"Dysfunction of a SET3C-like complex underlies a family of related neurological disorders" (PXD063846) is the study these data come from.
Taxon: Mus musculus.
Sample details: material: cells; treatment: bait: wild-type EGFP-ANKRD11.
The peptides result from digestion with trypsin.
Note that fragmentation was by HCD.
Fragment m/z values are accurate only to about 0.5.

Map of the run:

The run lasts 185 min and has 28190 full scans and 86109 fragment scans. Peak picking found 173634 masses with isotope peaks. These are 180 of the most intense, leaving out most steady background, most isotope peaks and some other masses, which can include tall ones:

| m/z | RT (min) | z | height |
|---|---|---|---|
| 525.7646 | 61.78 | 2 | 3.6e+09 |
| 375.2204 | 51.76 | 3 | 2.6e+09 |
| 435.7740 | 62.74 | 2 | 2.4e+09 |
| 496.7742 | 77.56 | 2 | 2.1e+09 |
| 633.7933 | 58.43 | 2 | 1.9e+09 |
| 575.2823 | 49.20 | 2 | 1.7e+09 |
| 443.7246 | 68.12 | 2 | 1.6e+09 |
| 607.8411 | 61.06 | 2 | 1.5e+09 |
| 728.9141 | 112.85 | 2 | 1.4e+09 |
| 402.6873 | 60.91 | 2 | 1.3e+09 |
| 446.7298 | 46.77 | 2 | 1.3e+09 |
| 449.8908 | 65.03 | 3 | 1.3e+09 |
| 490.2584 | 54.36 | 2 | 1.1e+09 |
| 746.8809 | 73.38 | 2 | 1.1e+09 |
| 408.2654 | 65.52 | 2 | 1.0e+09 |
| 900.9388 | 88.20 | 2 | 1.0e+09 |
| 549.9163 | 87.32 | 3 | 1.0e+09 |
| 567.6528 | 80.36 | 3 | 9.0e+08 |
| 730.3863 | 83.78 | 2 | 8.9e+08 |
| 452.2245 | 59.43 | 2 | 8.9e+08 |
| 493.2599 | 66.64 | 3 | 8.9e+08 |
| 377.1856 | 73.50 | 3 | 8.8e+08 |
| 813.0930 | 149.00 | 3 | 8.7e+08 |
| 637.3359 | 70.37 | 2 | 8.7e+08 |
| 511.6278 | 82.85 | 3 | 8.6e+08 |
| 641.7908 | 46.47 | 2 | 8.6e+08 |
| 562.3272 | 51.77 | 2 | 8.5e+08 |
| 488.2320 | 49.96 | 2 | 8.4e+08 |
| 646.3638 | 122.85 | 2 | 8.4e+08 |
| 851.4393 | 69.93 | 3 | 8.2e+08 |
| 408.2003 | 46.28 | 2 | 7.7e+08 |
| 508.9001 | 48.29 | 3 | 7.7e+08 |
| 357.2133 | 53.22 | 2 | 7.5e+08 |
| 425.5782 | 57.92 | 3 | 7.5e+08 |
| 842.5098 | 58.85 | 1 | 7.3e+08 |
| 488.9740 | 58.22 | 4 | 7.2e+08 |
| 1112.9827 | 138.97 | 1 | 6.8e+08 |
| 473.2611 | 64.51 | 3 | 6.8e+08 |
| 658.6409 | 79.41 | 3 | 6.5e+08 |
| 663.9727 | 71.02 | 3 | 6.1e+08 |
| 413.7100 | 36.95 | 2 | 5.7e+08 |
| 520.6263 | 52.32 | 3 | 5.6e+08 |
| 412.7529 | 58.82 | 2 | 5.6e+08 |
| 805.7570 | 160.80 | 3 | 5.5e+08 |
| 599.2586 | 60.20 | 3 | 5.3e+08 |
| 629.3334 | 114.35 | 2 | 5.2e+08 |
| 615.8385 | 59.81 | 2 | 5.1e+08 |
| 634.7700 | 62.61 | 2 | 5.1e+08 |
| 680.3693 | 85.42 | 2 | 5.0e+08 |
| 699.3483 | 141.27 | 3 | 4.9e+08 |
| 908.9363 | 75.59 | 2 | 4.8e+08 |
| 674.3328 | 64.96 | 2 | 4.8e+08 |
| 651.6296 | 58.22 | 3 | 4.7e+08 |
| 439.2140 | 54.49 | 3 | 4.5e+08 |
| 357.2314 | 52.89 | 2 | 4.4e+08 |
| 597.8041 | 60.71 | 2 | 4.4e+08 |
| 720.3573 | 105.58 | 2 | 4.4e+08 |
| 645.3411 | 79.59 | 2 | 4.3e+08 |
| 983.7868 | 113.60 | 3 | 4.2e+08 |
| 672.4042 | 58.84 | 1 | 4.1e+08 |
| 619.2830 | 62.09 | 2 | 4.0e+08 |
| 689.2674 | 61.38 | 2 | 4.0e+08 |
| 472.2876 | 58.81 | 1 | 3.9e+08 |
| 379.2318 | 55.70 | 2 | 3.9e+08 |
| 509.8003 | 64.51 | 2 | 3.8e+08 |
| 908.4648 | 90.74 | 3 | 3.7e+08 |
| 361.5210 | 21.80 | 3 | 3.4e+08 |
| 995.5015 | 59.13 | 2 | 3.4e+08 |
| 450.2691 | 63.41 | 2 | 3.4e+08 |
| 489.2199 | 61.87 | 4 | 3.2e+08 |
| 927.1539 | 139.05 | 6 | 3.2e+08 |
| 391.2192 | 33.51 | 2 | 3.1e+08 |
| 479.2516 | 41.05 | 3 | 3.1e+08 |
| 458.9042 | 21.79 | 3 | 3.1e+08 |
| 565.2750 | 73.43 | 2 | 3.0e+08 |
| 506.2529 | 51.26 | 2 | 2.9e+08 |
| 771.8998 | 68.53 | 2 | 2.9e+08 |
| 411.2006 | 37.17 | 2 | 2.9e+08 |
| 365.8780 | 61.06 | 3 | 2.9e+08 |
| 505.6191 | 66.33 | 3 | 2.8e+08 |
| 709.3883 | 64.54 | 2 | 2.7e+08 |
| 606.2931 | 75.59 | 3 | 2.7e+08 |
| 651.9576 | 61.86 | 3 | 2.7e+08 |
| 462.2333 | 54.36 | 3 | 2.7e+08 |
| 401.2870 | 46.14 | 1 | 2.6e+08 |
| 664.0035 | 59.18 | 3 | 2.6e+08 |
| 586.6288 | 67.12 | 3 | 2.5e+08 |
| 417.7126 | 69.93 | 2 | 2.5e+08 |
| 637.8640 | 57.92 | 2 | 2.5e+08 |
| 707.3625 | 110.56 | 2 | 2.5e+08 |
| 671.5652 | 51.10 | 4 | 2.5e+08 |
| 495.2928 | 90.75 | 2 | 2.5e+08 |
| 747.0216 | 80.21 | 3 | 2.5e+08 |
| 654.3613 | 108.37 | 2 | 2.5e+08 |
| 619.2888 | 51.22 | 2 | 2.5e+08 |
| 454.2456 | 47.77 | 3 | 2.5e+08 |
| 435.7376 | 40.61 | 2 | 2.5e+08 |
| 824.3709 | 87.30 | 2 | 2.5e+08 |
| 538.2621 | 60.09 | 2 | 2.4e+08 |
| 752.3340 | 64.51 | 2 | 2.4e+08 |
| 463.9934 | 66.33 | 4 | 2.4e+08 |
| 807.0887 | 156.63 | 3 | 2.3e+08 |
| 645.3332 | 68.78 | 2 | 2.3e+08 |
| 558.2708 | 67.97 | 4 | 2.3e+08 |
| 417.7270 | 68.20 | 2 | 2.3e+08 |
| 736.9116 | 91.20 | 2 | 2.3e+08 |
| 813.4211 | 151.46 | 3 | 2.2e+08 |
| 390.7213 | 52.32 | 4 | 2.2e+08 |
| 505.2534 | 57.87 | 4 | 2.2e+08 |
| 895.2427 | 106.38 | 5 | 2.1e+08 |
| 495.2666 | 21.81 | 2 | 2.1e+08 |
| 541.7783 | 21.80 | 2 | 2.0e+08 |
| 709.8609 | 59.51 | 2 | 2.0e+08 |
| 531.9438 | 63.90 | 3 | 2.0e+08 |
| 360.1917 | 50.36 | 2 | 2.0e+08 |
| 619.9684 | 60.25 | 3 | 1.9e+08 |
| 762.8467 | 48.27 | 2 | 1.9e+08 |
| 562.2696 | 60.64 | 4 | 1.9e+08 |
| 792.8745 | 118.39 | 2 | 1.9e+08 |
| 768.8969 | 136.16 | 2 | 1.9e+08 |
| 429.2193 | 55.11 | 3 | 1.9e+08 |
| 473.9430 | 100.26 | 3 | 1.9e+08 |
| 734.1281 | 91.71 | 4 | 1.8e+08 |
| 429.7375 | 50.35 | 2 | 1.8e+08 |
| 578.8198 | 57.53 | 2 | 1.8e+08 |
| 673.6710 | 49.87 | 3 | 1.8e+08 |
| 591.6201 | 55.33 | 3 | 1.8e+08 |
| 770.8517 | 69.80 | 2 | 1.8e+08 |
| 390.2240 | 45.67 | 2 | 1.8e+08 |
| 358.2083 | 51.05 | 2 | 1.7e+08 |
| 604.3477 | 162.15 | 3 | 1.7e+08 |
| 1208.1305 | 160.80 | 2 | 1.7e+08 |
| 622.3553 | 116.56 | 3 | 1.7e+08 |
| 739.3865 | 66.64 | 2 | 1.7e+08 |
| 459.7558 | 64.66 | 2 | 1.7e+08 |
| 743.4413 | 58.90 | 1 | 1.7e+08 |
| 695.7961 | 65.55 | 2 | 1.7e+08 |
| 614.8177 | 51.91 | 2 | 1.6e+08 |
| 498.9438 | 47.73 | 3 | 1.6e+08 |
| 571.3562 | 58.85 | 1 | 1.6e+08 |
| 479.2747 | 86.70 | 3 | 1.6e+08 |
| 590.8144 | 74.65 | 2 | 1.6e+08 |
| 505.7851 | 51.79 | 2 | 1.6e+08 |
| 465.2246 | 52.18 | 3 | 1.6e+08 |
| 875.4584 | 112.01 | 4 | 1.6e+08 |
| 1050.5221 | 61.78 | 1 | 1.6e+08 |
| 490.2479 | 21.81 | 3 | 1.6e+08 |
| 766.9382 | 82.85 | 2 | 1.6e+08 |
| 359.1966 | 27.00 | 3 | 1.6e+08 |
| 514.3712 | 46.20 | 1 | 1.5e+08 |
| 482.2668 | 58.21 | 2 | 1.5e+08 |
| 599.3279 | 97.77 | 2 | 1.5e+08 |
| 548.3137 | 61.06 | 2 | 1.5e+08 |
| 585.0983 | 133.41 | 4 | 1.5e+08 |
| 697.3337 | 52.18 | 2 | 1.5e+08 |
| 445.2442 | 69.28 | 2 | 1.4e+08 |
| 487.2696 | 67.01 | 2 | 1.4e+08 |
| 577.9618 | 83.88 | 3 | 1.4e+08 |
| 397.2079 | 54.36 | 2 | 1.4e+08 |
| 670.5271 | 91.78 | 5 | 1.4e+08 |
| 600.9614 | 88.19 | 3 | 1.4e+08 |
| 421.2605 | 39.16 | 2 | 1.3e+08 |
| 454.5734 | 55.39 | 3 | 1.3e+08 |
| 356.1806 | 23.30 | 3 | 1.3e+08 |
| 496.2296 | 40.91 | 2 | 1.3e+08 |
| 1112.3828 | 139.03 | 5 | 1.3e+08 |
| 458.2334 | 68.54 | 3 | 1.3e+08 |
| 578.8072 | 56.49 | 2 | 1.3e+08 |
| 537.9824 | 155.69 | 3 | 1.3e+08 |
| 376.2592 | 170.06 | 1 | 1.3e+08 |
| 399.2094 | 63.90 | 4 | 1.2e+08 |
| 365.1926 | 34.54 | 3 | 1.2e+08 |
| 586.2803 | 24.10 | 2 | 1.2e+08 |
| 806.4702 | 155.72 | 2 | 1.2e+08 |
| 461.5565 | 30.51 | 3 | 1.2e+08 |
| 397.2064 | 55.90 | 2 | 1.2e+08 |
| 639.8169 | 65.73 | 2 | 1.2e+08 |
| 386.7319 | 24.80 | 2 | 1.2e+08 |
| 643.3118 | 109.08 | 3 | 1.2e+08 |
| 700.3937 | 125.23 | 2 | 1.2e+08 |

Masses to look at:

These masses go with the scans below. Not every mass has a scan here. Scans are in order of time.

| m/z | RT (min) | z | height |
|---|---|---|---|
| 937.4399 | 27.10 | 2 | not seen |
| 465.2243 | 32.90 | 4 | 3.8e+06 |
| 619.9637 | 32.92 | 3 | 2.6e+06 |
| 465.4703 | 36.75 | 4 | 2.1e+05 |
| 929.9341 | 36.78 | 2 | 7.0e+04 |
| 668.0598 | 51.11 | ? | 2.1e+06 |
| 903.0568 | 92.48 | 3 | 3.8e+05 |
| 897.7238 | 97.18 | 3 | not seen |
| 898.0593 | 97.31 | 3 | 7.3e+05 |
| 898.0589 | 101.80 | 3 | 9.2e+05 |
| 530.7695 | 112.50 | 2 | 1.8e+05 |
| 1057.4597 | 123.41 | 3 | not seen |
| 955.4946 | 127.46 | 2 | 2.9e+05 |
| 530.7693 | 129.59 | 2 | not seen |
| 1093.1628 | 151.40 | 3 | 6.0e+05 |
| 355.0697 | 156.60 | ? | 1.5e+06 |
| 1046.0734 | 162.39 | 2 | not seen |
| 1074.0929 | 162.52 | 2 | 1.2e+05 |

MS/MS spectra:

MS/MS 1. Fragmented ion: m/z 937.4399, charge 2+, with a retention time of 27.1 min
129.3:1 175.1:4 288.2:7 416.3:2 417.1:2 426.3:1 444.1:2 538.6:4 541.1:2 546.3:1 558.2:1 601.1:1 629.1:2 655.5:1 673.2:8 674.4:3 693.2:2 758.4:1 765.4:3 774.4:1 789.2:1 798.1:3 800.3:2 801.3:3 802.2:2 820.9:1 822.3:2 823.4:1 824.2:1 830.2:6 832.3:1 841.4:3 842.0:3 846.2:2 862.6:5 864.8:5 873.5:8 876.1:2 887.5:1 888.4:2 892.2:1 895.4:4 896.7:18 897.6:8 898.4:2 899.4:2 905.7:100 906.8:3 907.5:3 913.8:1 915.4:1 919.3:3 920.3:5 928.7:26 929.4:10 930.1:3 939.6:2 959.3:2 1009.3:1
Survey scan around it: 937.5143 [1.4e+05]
Annotated peaks: y(1) at 175.1, y(2) at 288.2, y(5) at 693.2, y(6) at 822.3, y(7) at 959.3, y(12)^2 at 765.4, y(14)^2 at 873.5, b(4) at 444.1, b(6) at 673.2, b(7) at 801.3, b(5)-17 at 541.1, a(4) at 416.3, precursor-17^2 at 929.4, b(6) iso1 at 674.4, b(7) iso1 at 802.2, y(6) iso1 at 823.4
Shortlist:
  KSEVNDKNHEM[+15.9949]EEIR - confident

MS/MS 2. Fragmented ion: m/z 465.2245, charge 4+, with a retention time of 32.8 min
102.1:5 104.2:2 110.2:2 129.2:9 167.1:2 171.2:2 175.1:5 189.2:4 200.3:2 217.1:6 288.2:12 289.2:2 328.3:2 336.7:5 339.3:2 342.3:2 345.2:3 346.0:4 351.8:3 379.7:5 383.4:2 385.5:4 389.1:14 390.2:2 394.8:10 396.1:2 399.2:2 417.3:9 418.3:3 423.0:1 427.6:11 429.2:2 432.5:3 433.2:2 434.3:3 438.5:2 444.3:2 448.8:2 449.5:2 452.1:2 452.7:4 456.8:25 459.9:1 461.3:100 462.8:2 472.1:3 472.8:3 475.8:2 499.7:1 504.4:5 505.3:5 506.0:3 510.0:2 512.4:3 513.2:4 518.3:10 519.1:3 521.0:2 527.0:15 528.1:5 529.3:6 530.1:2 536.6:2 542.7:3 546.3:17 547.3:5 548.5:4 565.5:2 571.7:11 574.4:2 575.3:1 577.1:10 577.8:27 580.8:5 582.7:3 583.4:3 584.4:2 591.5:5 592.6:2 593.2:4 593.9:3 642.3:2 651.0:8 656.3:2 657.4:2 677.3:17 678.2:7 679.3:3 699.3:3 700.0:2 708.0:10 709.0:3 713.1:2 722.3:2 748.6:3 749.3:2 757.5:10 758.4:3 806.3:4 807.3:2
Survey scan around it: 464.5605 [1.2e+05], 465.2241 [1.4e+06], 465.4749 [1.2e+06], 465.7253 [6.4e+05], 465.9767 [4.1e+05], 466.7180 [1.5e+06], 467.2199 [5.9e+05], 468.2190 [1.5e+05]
Relative to scan 1, the neutral mass is about 16.00 Da lighter. Shared peaks include scan 1's b(4), y(1) and y(2). Moved by the same mass, divided by the ion's charge: that scan's y(5) to 677.3, y(6) to 806.3, y(12)^2 to 757.5.
Annotated peaks: y(1) at 175.1, y(2) at 288.2, y(3) at 417.3, y(4) at 546.3, y(5) at 677.3, y(6) at 806.3, y(10)^2 at 651.0, y(11)^2 at 708.0, y(12)^2 at 757.5, b(3) at 345.2, b(4) at 444.3, b(9)^2 at 527.0, b(10)^3 or y(6)-18^2 at 394.8, y(3) iso1 at 418.3, y(4) iso1 at 547.3, y(5) iso1 at 678.2, y(6) iso1 at 807.3
Shortlist:
  KSEVNDKNHEMEEIR - confident

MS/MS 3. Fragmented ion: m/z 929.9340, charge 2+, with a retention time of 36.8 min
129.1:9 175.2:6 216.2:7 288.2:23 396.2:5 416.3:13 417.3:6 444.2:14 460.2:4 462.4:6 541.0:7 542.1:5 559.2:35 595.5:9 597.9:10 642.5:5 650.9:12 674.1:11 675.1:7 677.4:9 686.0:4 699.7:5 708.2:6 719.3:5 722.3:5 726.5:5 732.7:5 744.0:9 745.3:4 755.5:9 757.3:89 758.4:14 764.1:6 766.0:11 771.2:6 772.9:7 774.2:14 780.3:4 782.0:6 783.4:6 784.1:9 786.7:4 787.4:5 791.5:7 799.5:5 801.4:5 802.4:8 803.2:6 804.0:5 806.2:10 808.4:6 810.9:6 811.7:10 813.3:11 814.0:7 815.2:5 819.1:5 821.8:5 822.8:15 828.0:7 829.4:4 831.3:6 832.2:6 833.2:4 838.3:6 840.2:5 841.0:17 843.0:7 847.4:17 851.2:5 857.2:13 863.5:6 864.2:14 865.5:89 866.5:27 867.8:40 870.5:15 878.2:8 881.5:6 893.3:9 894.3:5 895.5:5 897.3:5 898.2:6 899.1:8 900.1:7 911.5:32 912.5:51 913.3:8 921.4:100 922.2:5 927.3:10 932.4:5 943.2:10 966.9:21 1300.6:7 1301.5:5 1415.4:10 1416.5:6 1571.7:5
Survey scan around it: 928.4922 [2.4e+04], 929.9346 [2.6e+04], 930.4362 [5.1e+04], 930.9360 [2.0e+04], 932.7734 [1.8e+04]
Relative to scan 2, the neutral mass is about 0.98 Da heavier. Shared peaks include that scan's b(4), y(1), y(2), y(5), y(6) and y(10)^2.
Annotated peaks: y(1) at 175.2, y(2) at 288.2, y(5) at 677.4, y(6) at 806.2, y(7) at 943.2, y(10) at 1300.6, y(10)^2 at 650.9, y(11) at 1415.4, y(13)^2 at 822.8, y(14)^2 at 865.5, b(2) at 216.2, b(4) at 444.2, b(5) at 559.2, b(6) at 674.1, b(7) at 802.4, b(13) at 1571.7, a(4) at 416.3, precursor-18^2 at 921.4, y(10) iso1 at 1301.5, y(11) iso1 at 1416.5
Shortlist:
  KSEVN[+0.9840]DKNHEMEEIR - confident

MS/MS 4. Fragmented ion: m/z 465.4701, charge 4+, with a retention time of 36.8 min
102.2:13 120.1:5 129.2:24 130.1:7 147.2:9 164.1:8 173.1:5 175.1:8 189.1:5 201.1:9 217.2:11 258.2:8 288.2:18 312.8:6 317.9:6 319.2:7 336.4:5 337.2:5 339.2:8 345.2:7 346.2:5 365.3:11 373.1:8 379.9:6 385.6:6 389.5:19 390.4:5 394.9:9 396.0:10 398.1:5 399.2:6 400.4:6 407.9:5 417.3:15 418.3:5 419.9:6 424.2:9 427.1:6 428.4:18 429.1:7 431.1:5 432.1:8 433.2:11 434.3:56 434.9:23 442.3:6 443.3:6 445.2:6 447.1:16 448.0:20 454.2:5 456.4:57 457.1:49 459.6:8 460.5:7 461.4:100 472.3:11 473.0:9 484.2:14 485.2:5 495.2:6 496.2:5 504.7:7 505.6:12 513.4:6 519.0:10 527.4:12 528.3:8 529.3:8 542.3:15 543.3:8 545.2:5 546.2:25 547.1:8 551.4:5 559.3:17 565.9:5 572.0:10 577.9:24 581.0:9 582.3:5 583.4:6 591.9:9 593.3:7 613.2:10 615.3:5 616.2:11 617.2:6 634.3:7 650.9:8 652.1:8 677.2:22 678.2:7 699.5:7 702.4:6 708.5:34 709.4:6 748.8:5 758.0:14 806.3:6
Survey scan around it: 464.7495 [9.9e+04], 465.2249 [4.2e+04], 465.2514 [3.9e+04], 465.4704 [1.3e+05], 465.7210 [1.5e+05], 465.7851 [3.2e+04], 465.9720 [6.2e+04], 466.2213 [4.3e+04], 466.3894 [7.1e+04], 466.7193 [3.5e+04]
Same neutral mass as scan 3, in a different charge state and at about the same time. Shared peaks include that scan's b(5), y(1), y(2), y(5) and y(10)^2.
Annotated peaks: y(1) at 175.1, y(2) at 288.2, y(3) at 417.3, y(4) at 546.2, y(5) at 677.2, y(5)^2 at 339.2, y(7)^2 at 472.3, y(9)^2 at 593.3, y(10)^2 at 650.9, y(10)^3 at 434.3, y(11)^2 at 708.5, y(12)^2 at 758.0, b(3) at 345.2, b(5) at 559.3, b(9)^2 at 527.4, b(10)^2 at 591.9, b(5)-17 at 542.3, y(8)^2 or y(4)-17 at 529.3, y(3) iso1 at 418.3, b(5)-17 iso1 at 543.3, y(4) iso1 at 547.1, y(5) iso1 at 678.2
Shortlist:
  KSEVN[+0.9840]DKNHEMEEIR - fairly confident

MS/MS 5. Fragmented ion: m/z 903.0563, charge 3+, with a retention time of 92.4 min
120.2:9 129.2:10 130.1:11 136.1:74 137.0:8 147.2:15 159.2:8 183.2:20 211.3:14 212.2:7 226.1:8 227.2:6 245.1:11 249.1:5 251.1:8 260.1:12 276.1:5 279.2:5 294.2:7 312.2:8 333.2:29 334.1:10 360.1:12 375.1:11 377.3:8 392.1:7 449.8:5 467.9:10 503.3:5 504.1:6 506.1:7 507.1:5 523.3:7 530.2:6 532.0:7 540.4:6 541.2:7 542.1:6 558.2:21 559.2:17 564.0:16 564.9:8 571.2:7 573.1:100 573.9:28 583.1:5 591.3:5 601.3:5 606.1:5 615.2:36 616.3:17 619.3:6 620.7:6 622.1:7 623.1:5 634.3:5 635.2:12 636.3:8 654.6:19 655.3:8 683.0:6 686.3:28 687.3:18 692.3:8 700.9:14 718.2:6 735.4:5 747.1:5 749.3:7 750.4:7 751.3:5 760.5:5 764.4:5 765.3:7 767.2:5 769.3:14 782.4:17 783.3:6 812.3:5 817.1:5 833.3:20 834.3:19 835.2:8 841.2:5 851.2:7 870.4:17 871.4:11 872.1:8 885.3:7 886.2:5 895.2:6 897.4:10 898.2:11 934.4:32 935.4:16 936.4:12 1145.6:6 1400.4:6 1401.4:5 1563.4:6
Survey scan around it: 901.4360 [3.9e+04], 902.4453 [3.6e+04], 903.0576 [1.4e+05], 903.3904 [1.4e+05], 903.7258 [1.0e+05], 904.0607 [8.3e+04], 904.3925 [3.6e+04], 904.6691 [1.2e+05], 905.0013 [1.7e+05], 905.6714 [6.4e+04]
Annotated peaks: y(1) at 147.2, y(2) at 333.2, y(4) at 558.2, y(5) at 615.2, y(6) at 686.3, y(7) at 833.3, y(8) at 934.4, y(8)^2 at 467.9, y(10)^2 at 573.1, y(11)^2 at 654.6, y(15)^2 at 841.2, b(2) at 276.1, b(3) at 377.3, b(4) at 506.1, b(5) at 635.2, b(9)^2 at 571.2, b(12) at 1400.4, b(12)^2 at 700.9, b(13) at 1563.4, y(1)-18 at 129.2, y(1)-17 at 130.1, y(4)-17 at 541.2, b(3)-17 at 360.1, b(6)-18 at 764.4, b(6)-17 at 765.3, b(6) or b(13)^2 at 782.4, imm(F) at 120.2, imm(Y) at 136.1, imm(W) at 159.2, y(5) iso1 at 616.3, y(8) iso1 at 935.4, b(12) iso1 at 1401.4
Shortlist:
  KM[+15.9949]TEEFDEDSGDYPLTM[+15.9949]AGPQWK - confident

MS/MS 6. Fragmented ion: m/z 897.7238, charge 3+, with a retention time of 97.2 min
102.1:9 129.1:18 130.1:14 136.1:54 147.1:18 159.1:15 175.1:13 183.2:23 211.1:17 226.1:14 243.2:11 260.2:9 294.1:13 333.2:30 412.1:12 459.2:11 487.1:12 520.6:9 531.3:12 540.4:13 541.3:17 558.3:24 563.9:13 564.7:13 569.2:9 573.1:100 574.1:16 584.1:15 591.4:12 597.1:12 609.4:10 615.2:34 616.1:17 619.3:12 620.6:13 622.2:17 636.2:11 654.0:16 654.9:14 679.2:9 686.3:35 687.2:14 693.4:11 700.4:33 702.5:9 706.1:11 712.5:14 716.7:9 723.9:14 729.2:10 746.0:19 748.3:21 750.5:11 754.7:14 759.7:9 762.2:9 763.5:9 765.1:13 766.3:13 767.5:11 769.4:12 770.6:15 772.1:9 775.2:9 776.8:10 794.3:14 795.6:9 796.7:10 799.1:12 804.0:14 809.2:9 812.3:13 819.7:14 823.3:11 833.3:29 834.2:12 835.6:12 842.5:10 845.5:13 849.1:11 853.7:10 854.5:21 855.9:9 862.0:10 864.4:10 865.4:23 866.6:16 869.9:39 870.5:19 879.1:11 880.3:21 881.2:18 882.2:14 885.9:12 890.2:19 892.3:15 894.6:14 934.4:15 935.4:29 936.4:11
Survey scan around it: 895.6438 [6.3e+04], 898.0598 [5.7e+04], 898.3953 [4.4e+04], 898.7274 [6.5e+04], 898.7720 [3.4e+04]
Relative to scan 5, the neutral mass is about 16.00 Da lighter. Shared peaks include that scan's y(1), y(4), y(5), y(6), y(7), y(8) and y(10)^2. Shifted by that mass: scan 5's b(2) to 260.2, b(5) to 619.3.
Annotated peaks: y(1) at 147.1, y(4) at 558.3, y(5) at 615.2, y(6) at 686.3, y(7) at 833.3, y(8) at 934.4, y(10)^2 at 573.1, b(2) at 260.2, b(5) at 619.3, y(2) or a(3) at 333.2, imm(Y) at 136.1, imm(W) at 159.1, y(5) iso1 at 616.1, y(6) iso1 at 687.2, y(7) iso1 at 834.2
Shortlist:
  KMTEEFDEDSGDYPLTM[+15.9949]AGPQWK - confident

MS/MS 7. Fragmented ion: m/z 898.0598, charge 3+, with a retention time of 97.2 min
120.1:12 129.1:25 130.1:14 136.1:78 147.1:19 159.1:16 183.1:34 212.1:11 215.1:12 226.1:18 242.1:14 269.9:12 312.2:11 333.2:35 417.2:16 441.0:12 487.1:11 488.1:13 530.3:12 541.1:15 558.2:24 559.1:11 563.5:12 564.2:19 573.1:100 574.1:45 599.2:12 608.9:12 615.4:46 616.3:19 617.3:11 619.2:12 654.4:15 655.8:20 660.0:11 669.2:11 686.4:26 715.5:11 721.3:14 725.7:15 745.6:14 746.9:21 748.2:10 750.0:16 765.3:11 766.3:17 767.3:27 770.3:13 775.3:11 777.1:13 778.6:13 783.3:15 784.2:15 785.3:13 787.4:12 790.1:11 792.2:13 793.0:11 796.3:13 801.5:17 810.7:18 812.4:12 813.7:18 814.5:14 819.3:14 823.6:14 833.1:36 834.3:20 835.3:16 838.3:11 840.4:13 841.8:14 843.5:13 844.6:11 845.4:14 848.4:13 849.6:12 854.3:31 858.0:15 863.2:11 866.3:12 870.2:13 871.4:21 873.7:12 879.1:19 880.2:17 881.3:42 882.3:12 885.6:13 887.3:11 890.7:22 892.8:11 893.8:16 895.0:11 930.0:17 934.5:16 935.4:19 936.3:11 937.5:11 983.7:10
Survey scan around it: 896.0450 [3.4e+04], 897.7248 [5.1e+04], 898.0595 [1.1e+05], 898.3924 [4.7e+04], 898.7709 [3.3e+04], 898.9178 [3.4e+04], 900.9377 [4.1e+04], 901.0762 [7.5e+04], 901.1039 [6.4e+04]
Annotated peaks: y(1) at 147.1, y(2) at 333.2, y(4) at 558.2, y(5) at 615.4, y(6) at 686.4, y(8) at 934.5, y(10)^2 at 573.1, y(11)^2 at 654.4, b(6) at 766.3, b(7) at 881.3, b(16)^2 at 930.0, y(1)-18 at 129.1, b(2)-18 at 242.1, imm(F) at 120.1, imm(Y) at 136.1, imm(W) at 159.1, y(4) iso1 at 559.1, y(5) iso1 at 616.3, b(7) iso1 at 882.3
Shortlist:
  KMTEEFDEDSGDYPLTM[+15.9949]AGPQWK picked at isotope +1 - confident

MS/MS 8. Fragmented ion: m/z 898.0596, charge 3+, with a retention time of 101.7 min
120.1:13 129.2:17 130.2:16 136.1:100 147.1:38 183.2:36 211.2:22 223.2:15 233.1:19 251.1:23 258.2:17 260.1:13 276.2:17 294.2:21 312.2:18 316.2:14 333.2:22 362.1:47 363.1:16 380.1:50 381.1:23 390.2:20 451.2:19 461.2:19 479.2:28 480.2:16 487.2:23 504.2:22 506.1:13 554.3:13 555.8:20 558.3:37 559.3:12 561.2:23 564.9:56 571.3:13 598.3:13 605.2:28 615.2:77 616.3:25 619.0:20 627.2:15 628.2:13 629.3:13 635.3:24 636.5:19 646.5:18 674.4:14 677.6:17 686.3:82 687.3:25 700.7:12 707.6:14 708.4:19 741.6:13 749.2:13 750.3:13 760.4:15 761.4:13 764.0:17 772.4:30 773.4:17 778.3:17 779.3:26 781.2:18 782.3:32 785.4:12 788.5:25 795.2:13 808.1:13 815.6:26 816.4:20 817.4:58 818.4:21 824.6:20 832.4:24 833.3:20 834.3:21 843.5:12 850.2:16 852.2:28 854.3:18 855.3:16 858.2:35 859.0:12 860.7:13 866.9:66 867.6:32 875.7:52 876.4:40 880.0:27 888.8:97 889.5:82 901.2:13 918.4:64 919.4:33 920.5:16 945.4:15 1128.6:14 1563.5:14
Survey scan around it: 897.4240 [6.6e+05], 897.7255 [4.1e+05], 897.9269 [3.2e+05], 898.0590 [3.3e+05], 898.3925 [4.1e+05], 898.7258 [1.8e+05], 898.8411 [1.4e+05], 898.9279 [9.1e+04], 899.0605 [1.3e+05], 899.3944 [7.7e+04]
Annotated peaks: y(1) at 147.1, y(2) at 333.2, y(3) at 461.2, y(4) at 558.3, y(5) at 615.2, y(6) at 686.3, y(7) at 817.4, y(8) at 918.4, y(10) at 1128.6, y(10)^2 at 564.9, y(11)^2 at 646.5, b(2) at 276.2, b(4) at 506.1, b(5) at 635.3, b(9)^2 at 571.3, b(12)^2 at 700.7, b(13) at 1563.5, y(2)-17 at 316.2, y(5)-17 at 598.3, b(6) or b(13)^2 at 782.3, imm(F) at 120.1, imm(Y) at 136.1, y(4) iso1 at 559.3, y(5) iso1 at 616.3, y(6) iso1 at 687.3, y(7) iso1 at 818.4, y(8) iso1 at 919.4
Shortlist:
  KM[+15.9949]TEEFDEDSGDYPLTMAGPQWK picked at isotope +1 - confident

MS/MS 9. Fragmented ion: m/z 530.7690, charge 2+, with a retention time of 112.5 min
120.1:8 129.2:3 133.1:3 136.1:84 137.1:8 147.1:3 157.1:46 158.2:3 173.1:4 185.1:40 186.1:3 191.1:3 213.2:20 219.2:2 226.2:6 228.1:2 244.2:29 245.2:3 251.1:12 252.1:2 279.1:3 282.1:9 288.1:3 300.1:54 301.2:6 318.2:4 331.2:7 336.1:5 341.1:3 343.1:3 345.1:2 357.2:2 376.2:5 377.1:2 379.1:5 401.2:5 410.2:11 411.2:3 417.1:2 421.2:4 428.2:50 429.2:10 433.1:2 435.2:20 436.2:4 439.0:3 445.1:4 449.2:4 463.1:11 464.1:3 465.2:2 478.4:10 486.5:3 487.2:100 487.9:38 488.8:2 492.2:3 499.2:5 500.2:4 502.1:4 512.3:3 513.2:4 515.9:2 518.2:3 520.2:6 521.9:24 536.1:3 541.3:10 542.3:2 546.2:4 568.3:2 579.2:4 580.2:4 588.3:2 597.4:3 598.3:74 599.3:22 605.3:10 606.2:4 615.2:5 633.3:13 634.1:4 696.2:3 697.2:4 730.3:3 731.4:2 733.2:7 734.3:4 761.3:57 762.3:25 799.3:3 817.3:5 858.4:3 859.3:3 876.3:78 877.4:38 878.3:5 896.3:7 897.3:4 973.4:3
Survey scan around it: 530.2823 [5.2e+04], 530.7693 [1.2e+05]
Annotated peaks: y(1) at 147.1, y(2) at 244.2, y(3) at 331.2, y(4) at 428.2, y(5) at 541.3, y(6) at 598.3, y(7) at 761.3, y(8) at 876.3, y(9) at 973.4, y(9)^2 at 487.2, b(2) at 185.1, b(3) at 300.1, b(4) at 463.1, b(5) at 520.2, b(6) at 633.3, b(7) at 730.3, b(8) at 817.3, y(4)-18 at 410.2, y(8)-18 at 858.4, y(9)-18^2 at 478.4, b(3)-18 at 282.1, b(4)-18 at 445.1, b(5)-18 at 502.1, b(6)-18 at 615.2, b(8)-18 at 799.3, a(2) at 157.1, a(4) at 435.2, a(6) at 605.3, precursor-18^2 at 521.9, imm(Y) at 136.1, y(4) iso1 at 429.2, b(4) iso1 at 464.1, y(5) iso1 at 542.3, y(6) iso1 at 599.3, b(6) iso1 at 634.1, y(7) iso1 at 762.3, y(8) iso1 at 877.4
Shortlist:
  SPDYGIPSPK - tentative
  SPDYGLPSPK - tentative

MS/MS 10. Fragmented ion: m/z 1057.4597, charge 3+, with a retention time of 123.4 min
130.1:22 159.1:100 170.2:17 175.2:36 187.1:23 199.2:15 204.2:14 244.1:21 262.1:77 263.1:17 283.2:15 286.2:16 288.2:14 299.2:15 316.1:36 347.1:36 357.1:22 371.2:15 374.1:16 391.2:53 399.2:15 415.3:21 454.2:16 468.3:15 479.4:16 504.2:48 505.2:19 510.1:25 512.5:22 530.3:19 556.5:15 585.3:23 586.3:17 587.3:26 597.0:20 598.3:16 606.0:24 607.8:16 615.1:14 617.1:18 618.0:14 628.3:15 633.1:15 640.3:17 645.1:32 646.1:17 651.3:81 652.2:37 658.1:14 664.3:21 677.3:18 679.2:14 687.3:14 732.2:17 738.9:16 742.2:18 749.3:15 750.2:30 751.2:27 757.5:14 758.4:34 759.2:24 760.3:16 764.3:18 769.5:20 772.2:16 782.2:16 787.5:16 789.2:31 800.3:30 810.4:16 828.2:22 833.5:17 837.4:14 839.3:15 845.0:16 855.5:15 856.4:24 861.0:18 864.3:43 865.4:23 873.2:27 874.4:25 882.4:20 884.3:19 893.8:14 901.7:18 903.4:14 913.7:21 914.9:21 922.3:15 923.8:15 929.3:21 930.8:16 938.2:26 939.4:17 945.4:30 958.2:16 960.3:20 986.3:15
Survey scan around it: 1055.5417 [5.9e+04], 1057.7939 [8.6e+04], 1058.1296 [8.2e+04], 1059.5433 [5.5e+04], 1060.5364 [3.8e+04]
Annotated peaks: y(1) at 175.2, y(2) at 262.1, y(3) at 391.2, y(4) at 504.2, y(5) at 651.3, y(6) at 750.2, y(7) at 864.3, y(13)^2 at 764.3, b(2) at 347.1, b(5) at 645.1, b(7) at 873.2, b(8) at 986.3, imm(W) at 159.1, y(4) iso1 at 505.2, b(5) iso1 at 646.1, y(5) iso1 at 652.2, y(7) iso1 at 865.4
Shortlist:
  WC[+57.0215]QGINNLQDVWETSEGEC[+57.0215]NVM[+15.9949]LESR - confident

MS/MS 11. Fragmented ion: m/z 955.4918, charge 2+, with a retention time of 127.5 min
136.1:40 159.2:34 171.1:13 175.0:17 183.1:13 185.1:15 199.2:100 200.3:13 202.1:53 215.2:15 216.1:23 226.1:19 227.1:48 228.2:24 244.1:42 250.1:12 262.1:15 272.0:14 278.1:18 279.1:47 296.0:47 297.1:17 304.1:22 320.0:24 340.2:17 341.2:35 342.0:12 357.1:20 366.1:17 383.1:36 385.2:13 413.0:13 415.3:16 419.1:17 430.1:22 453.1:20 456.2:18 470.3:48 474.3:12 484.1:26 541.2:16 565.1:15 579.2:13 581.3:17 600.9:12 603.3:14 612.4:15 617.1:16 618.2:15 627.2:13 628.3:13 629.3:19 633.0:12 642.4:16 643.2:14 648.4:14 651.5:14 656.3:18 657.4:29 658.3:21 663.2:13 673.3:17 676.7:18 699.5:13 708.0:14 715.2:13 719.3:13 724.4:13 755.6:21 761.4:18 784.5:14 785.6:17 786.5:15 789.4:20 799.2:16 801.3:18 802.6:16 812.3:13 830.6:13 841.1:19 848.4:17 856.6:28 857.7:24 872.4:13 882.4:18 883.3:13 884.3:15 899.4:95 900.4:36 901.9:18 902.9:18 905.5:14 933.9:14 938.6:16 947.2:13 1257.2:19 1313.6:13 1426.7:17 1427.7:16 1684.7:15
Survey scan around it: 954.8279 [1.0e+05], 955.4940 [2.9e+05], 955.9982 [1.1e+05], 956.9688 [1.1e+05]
Annotated peaks: y(2) at 296.0, y(3) at 383.1, y(4) at 484.1, y(7) at 801.3, y(13)^2 at 785.6, b(2) at 227.1, b(3) at 341.2, b(4) at 470.3, b(5) at 656.3, b(7) at 899.4, b(11) at 1313.6, b(12) at 1426.7, y(2)-18 at 278.1, y(3)-17 at 366.1, y(5)-18 at 579.2, b(4)-17 at 453.1, b(7)-17 at 882.4, a(2) at 199.2, a(5) at 628.3, a(6) at 715.2, imm(Y) at 136.1, imm(W) at 159.2, b(7)-17 iso1 at 883.3, b(7) iso1 at 900.4, b(12) iso1 at 1427.7
Shortlist:
  LINEWSRPIFGLTSNY - confident

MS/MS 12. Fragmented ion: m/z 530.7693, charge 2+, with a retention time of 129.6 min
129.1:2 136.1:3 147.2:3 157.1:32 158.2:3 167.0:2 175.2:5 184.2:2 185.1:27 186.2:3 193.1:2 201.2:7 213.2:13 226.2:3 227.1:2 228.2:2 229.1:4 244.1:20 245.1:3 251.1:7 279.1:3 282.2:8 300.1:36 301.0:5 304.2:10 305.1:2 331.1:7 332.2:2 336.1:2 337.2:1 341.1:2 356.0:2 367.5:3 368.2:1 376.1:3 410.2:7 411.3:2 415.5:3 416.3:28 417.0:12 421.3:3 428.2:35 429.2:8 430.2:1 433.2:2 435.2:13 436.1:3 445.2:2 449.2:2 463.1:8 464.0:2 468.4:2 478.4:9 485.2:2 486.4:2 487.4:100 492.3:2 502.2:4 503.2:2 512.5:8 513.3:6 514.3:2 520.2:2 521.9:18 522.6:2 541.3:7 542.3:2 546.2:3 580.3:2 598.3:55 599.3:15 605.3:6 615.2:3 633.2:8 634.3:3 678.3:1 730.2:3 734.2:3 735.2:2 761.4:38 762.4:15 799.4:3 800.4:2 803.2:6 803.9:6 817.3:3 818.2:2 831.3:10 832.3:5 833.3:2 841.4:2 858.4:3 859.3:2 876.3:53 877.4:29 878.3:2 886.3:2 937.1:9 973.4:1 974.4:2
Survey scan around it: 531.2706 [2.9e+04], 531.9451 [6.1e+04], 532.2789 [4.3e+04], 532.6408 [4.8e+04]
Annotated peaks: y(1) at 147.2, y(2) at 244.1, y(3) at 331.1, y(4) at 428.2, y(5) at 541.3, y(6) at 598.3, y(7) at 761.4, y(8) at 876.3, y(9)^2 at 487.4, b(2) at 185.1, b(3) at 300.1, b(4) at 463.1, b(5) at 520.2, b(6) at 633.2, b(7) at 730.2, b(8) at 817.3, y(1)-18 at 129.1, y(2)-18 at 226.2, y(4)-18 at 410.2, y(8)-18 at 858.4, y(9)-18^2 at 478.4, b(3)-18 at 282.2, b(4)-18 at 445.2, b(5)-18 at 502.2, b(6)-18 at 615.2, b(8)-18 at 799.4, a(2) at 157.1, a(4) at 435.2, a(6) at 605.3, precursor-18^2 at 521.9, imm(Y) at 136.1, y(4) iso1 at 429.2, b(4) iso1 at 464.0, y(5) iso1 at 542.3, y(6) iso1 at 599.3, b(6) iso1 at 634.3, y(7) iso1 at 762.4, b(8)-18 iso1 at 800.4, b(8) iso1 at 818.2, y(8) iso1 at 877.4
Shortlist:
  SPDYGIPSPK - tentative
  SPDYGLPSPK - tentative

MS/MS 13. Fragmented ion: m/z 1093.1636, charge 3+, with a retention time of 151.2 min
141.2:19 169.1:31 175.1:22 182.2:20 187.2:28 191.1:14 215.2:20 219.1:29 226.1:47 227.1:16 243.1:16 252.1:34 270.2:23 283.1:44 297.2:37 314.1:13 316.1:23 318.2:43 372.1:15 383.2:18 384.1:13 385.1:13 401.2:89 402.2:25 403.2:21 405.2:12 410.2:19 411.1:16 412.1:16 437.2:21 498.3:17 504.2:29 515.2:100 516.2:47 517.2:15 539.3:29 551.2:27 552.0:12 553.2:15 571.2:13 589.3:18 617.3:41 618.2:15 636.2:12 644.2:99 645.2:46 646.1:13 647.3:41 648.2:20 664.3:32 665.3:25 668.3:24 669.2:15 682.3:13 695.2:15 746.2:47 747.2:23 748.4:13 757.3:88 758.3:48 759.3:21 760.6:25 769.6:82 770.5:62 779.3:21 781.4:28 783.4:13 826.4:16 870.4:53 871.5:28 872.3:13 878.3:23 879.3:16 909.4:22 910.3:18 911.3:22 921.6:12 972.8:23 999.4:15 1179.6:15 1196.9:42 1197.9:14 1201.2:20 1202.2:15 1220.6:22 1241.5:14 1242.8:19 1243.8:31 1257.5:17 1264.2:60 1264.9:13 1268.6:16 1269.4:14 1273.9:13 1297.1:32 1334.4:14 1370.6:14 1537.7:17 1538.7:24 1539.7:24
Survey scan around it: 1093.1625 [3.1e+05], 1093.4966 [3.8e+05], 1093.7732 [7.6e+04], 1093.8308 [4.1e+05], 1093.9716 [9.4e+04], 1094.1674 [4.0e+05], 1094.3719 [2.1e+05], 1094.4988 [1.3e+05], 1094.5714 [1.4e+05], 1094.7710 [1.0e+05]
Annotated peaks: y(1) at 175.1, y(3) at 401.2, y(4) at 515.2, y(5) at 644.2, y(6) at 757.3, y(7) at 870.4, y(8) at 999.4, y(10) at 1241.5, y(14) at 1537.7, y(14)^2 at 769.6, y(15)^2 at 826.4, b(2) at 219.1, b(3) at 318.2, b(5) at 504.2, b(6) at 617.3, b(7) at 746.2, b(8) at 909.4, y(3)-18 at 383.2, y(4)-17 at 498.3, a(2) at 191.1, a(4) at 405.2, a(6) at 589.3, y(3) iso1 at 402.2, b(6) iso1 at 618.2, y(5) iso1 at 645.2, b(7) iso1 at 747.2, y(6) iso1 at 758.3, y(7) iso1 at 871.5
Shortlist:
  M[+15.9949]AVDALEYDESAEDANPAGALEEILENPER - confident

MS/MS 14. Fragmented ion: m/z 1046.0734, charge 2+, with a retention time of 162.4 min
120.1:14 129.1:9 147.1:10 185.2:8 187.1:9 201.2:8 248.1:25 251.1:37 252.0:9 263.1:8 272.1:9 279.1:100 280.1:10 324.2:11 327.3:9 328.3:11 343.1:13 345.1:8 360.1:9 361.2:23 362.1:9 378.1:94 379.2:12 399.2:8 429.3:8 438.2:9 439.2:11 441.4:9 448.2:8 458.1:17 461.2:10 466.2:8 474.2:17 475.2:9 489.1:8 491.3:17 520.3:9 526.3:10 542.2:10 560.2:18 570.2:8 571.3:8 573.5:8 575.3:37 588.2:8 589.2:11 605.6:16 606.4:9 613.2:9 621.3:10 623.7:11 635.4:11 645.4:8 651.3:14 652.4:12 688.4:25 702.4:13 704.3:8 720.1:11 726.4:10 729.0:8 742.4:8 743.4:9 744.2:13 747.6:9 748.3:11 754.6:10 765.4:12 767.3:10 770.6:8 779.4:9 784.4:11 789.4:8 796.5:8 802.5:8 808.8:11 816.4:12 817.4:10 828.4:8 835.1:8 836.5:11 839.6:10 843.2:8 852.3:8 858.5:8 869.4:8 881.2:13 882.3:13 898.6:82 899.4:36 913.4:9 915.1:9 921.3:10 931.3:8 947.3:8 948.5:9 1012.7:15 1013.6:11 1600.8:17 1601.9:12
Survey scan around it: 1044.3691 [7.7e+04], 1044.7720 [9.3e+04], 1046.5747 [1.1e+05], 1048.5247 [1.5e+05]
Annotated peaks: y(1) at 147.1, y(2) at 248.1, y(3) at 361.2, y(4) at 474.2, y(5) at 575.3, y(6) at 688.4, y(8) at 898.6, y(9) at 1013.6, b(2) at 279.1, b(3) at 378.1, b(4) at 491.3, b(6) at 765.4, b(7) at 852.3, y(1)-18 at 129.1, b(3)-18 at 360.1, b(5)-17 at 588.2, b(6)-17 at 748.3, b(8)-18 at 947.3, a(2) at 251.1, y(14) or b(14)-17 at 1600.8, b(3) iso1 at 379.2, y(8) iso1 at 899.4
Shortlist:
  DYVLNC[+57.0215]SILN[+0.9840]PLLTLLTK - leaning
  DYVLN[+0.9840]C[+57.0215]SILNPLLTLLTK - doubtful

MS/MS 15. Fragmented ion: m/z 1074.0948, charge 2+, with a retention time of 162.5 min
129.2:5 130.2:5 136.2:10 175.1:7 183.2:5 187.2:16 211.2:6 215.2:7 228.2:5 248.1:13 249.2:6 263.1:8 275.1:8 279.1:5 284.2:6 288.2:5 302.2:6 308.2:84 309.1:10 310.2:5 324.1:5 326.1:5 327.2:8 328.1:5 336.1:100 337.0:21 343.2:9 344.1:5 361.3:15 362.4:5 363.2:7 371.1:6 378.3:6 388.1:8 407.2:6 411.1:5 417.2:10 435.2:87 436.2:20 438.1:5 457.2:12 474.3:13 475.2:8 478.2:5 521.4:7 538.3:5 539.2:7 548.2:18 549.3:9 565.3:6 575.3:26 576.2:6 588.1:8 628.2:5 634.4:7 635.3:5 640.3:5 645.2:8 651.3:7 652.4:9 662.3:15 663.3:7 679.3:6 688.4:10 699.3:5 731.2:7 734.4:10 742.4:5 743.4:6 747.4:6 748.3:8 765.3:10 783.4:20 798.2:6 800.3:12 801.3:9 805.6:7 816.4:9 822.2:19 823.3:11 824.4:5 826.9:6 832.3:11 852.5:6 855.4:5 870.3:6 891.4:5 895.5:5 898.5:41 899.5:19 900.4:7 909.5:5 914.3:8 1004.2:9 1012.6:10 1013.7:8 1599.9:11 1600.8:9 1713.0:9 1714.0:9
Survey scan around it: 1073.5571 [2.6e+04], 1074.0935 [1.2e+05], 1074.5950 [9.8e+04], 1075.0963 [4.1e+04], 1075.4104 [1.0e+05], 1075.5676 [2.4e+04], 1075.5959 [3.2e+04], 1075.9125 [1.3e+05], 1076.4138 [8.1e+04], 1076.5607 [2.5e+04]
Annotated peaks: y(2) at 248.1, y(3) at 361.3, y(4) at 474.3, y(5) at 575.3, y(6) at 688.4, y(8) at 898.5, y(9) at 1012.6, y(13)^2 at 743.4, y(14) at 1599.9, y(14)^2 at 800.3, y(15) at 1713.0, b(2) at 336.1, b(3) at 435.2, b(4) at 548.2, b(5) at 662.3, b(6) at 822.2, b(7) at 909.5, y(3)-18 at 343.2, y(4)-17 at 457.2, y(7)-18 at 783.4, y(13)-18^2 at 734.4, b(3)-18 at 417.2, b(5)-17 at 645.2, b(7)-18 at 891.4, a(2) at 308.2, a(3) at 407.2, a(5) at 634.4, imm(Y) at 136.2, y(3) iso1 at 362.4, b(3) iso1 at 436.2, b(4) iso1 at 549.3, y(5) iso1 at 576.2, b(5) iso1 at 663.3, b(6) iso1 at 823.3, y(8) iso1 at 899.5, y(9) iso1 at 1013.7, y(14) iso1 at 1600.8, y(15) iso1 at 1714.0
Shortlist:
  [+57.0215]-DYVLNC[+57.0215]SILNPLLTLLTK - leaning

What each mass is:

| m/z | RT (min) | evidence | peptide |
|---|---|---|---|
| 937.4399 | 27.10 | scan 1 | KSEVNDKNHEM[+15.9949]EEIR |
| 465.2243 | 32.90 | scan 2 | KSEVNDKNHEMEEIR |
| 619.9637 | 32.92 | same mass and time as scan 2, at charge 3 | KSEVNDKNHEMEEIR |
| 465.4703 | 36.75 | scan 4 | KSEVN[+0.9840]DKNHEMEEIR |
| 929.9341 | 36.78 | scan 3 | KSEVN[+0.9840]DKNHEMEEIR |
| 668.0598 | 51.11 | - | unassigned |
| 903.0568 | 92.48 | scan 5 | KM[+15.9949]TEEFDEDSGDYPLTM[+15.9949]AGPQWK |
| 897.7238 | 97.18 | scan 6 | KMTEEFDEDSGDYPLTM[+15.9949]AGPQWK |
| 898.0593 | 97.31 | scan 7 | KMTEEFDEDSGDYPLTM[+15.9949]AGPQWK picked at isotope +1 |
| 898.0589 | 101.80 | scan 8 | KM[+15.9949]TEEFDEDSGDYPLTMAGPQWK picked at isotope +1 |
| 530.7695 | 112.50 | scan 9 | SPDYGIPSPK (I or L uncertain) |
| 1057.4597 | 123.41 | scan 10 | WC[+57.0215]QGINNLQDVWETSEGEC[+57.0215]NVM[+15.9949]LESR |
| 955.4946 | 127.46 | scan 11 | LINEWSRPIFGLTSNY |
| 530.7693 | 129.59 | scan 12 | SPDYGIPSPK (I or L uncertain) |
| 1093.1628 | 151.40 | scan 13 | M[+15.9949]AVDALEYDESAEDANPAGALEEILENPER |
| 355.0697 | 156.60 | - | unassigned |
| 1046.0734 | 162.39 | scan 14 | DYVLNC[+57.0215]SILN[+0.9840]PLLTLLTK (site uncertain) |
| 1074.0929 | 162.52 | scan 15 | [+57.0215]-DYVLNC[+57.0215]SILNPLLTLLTK (uncertain) |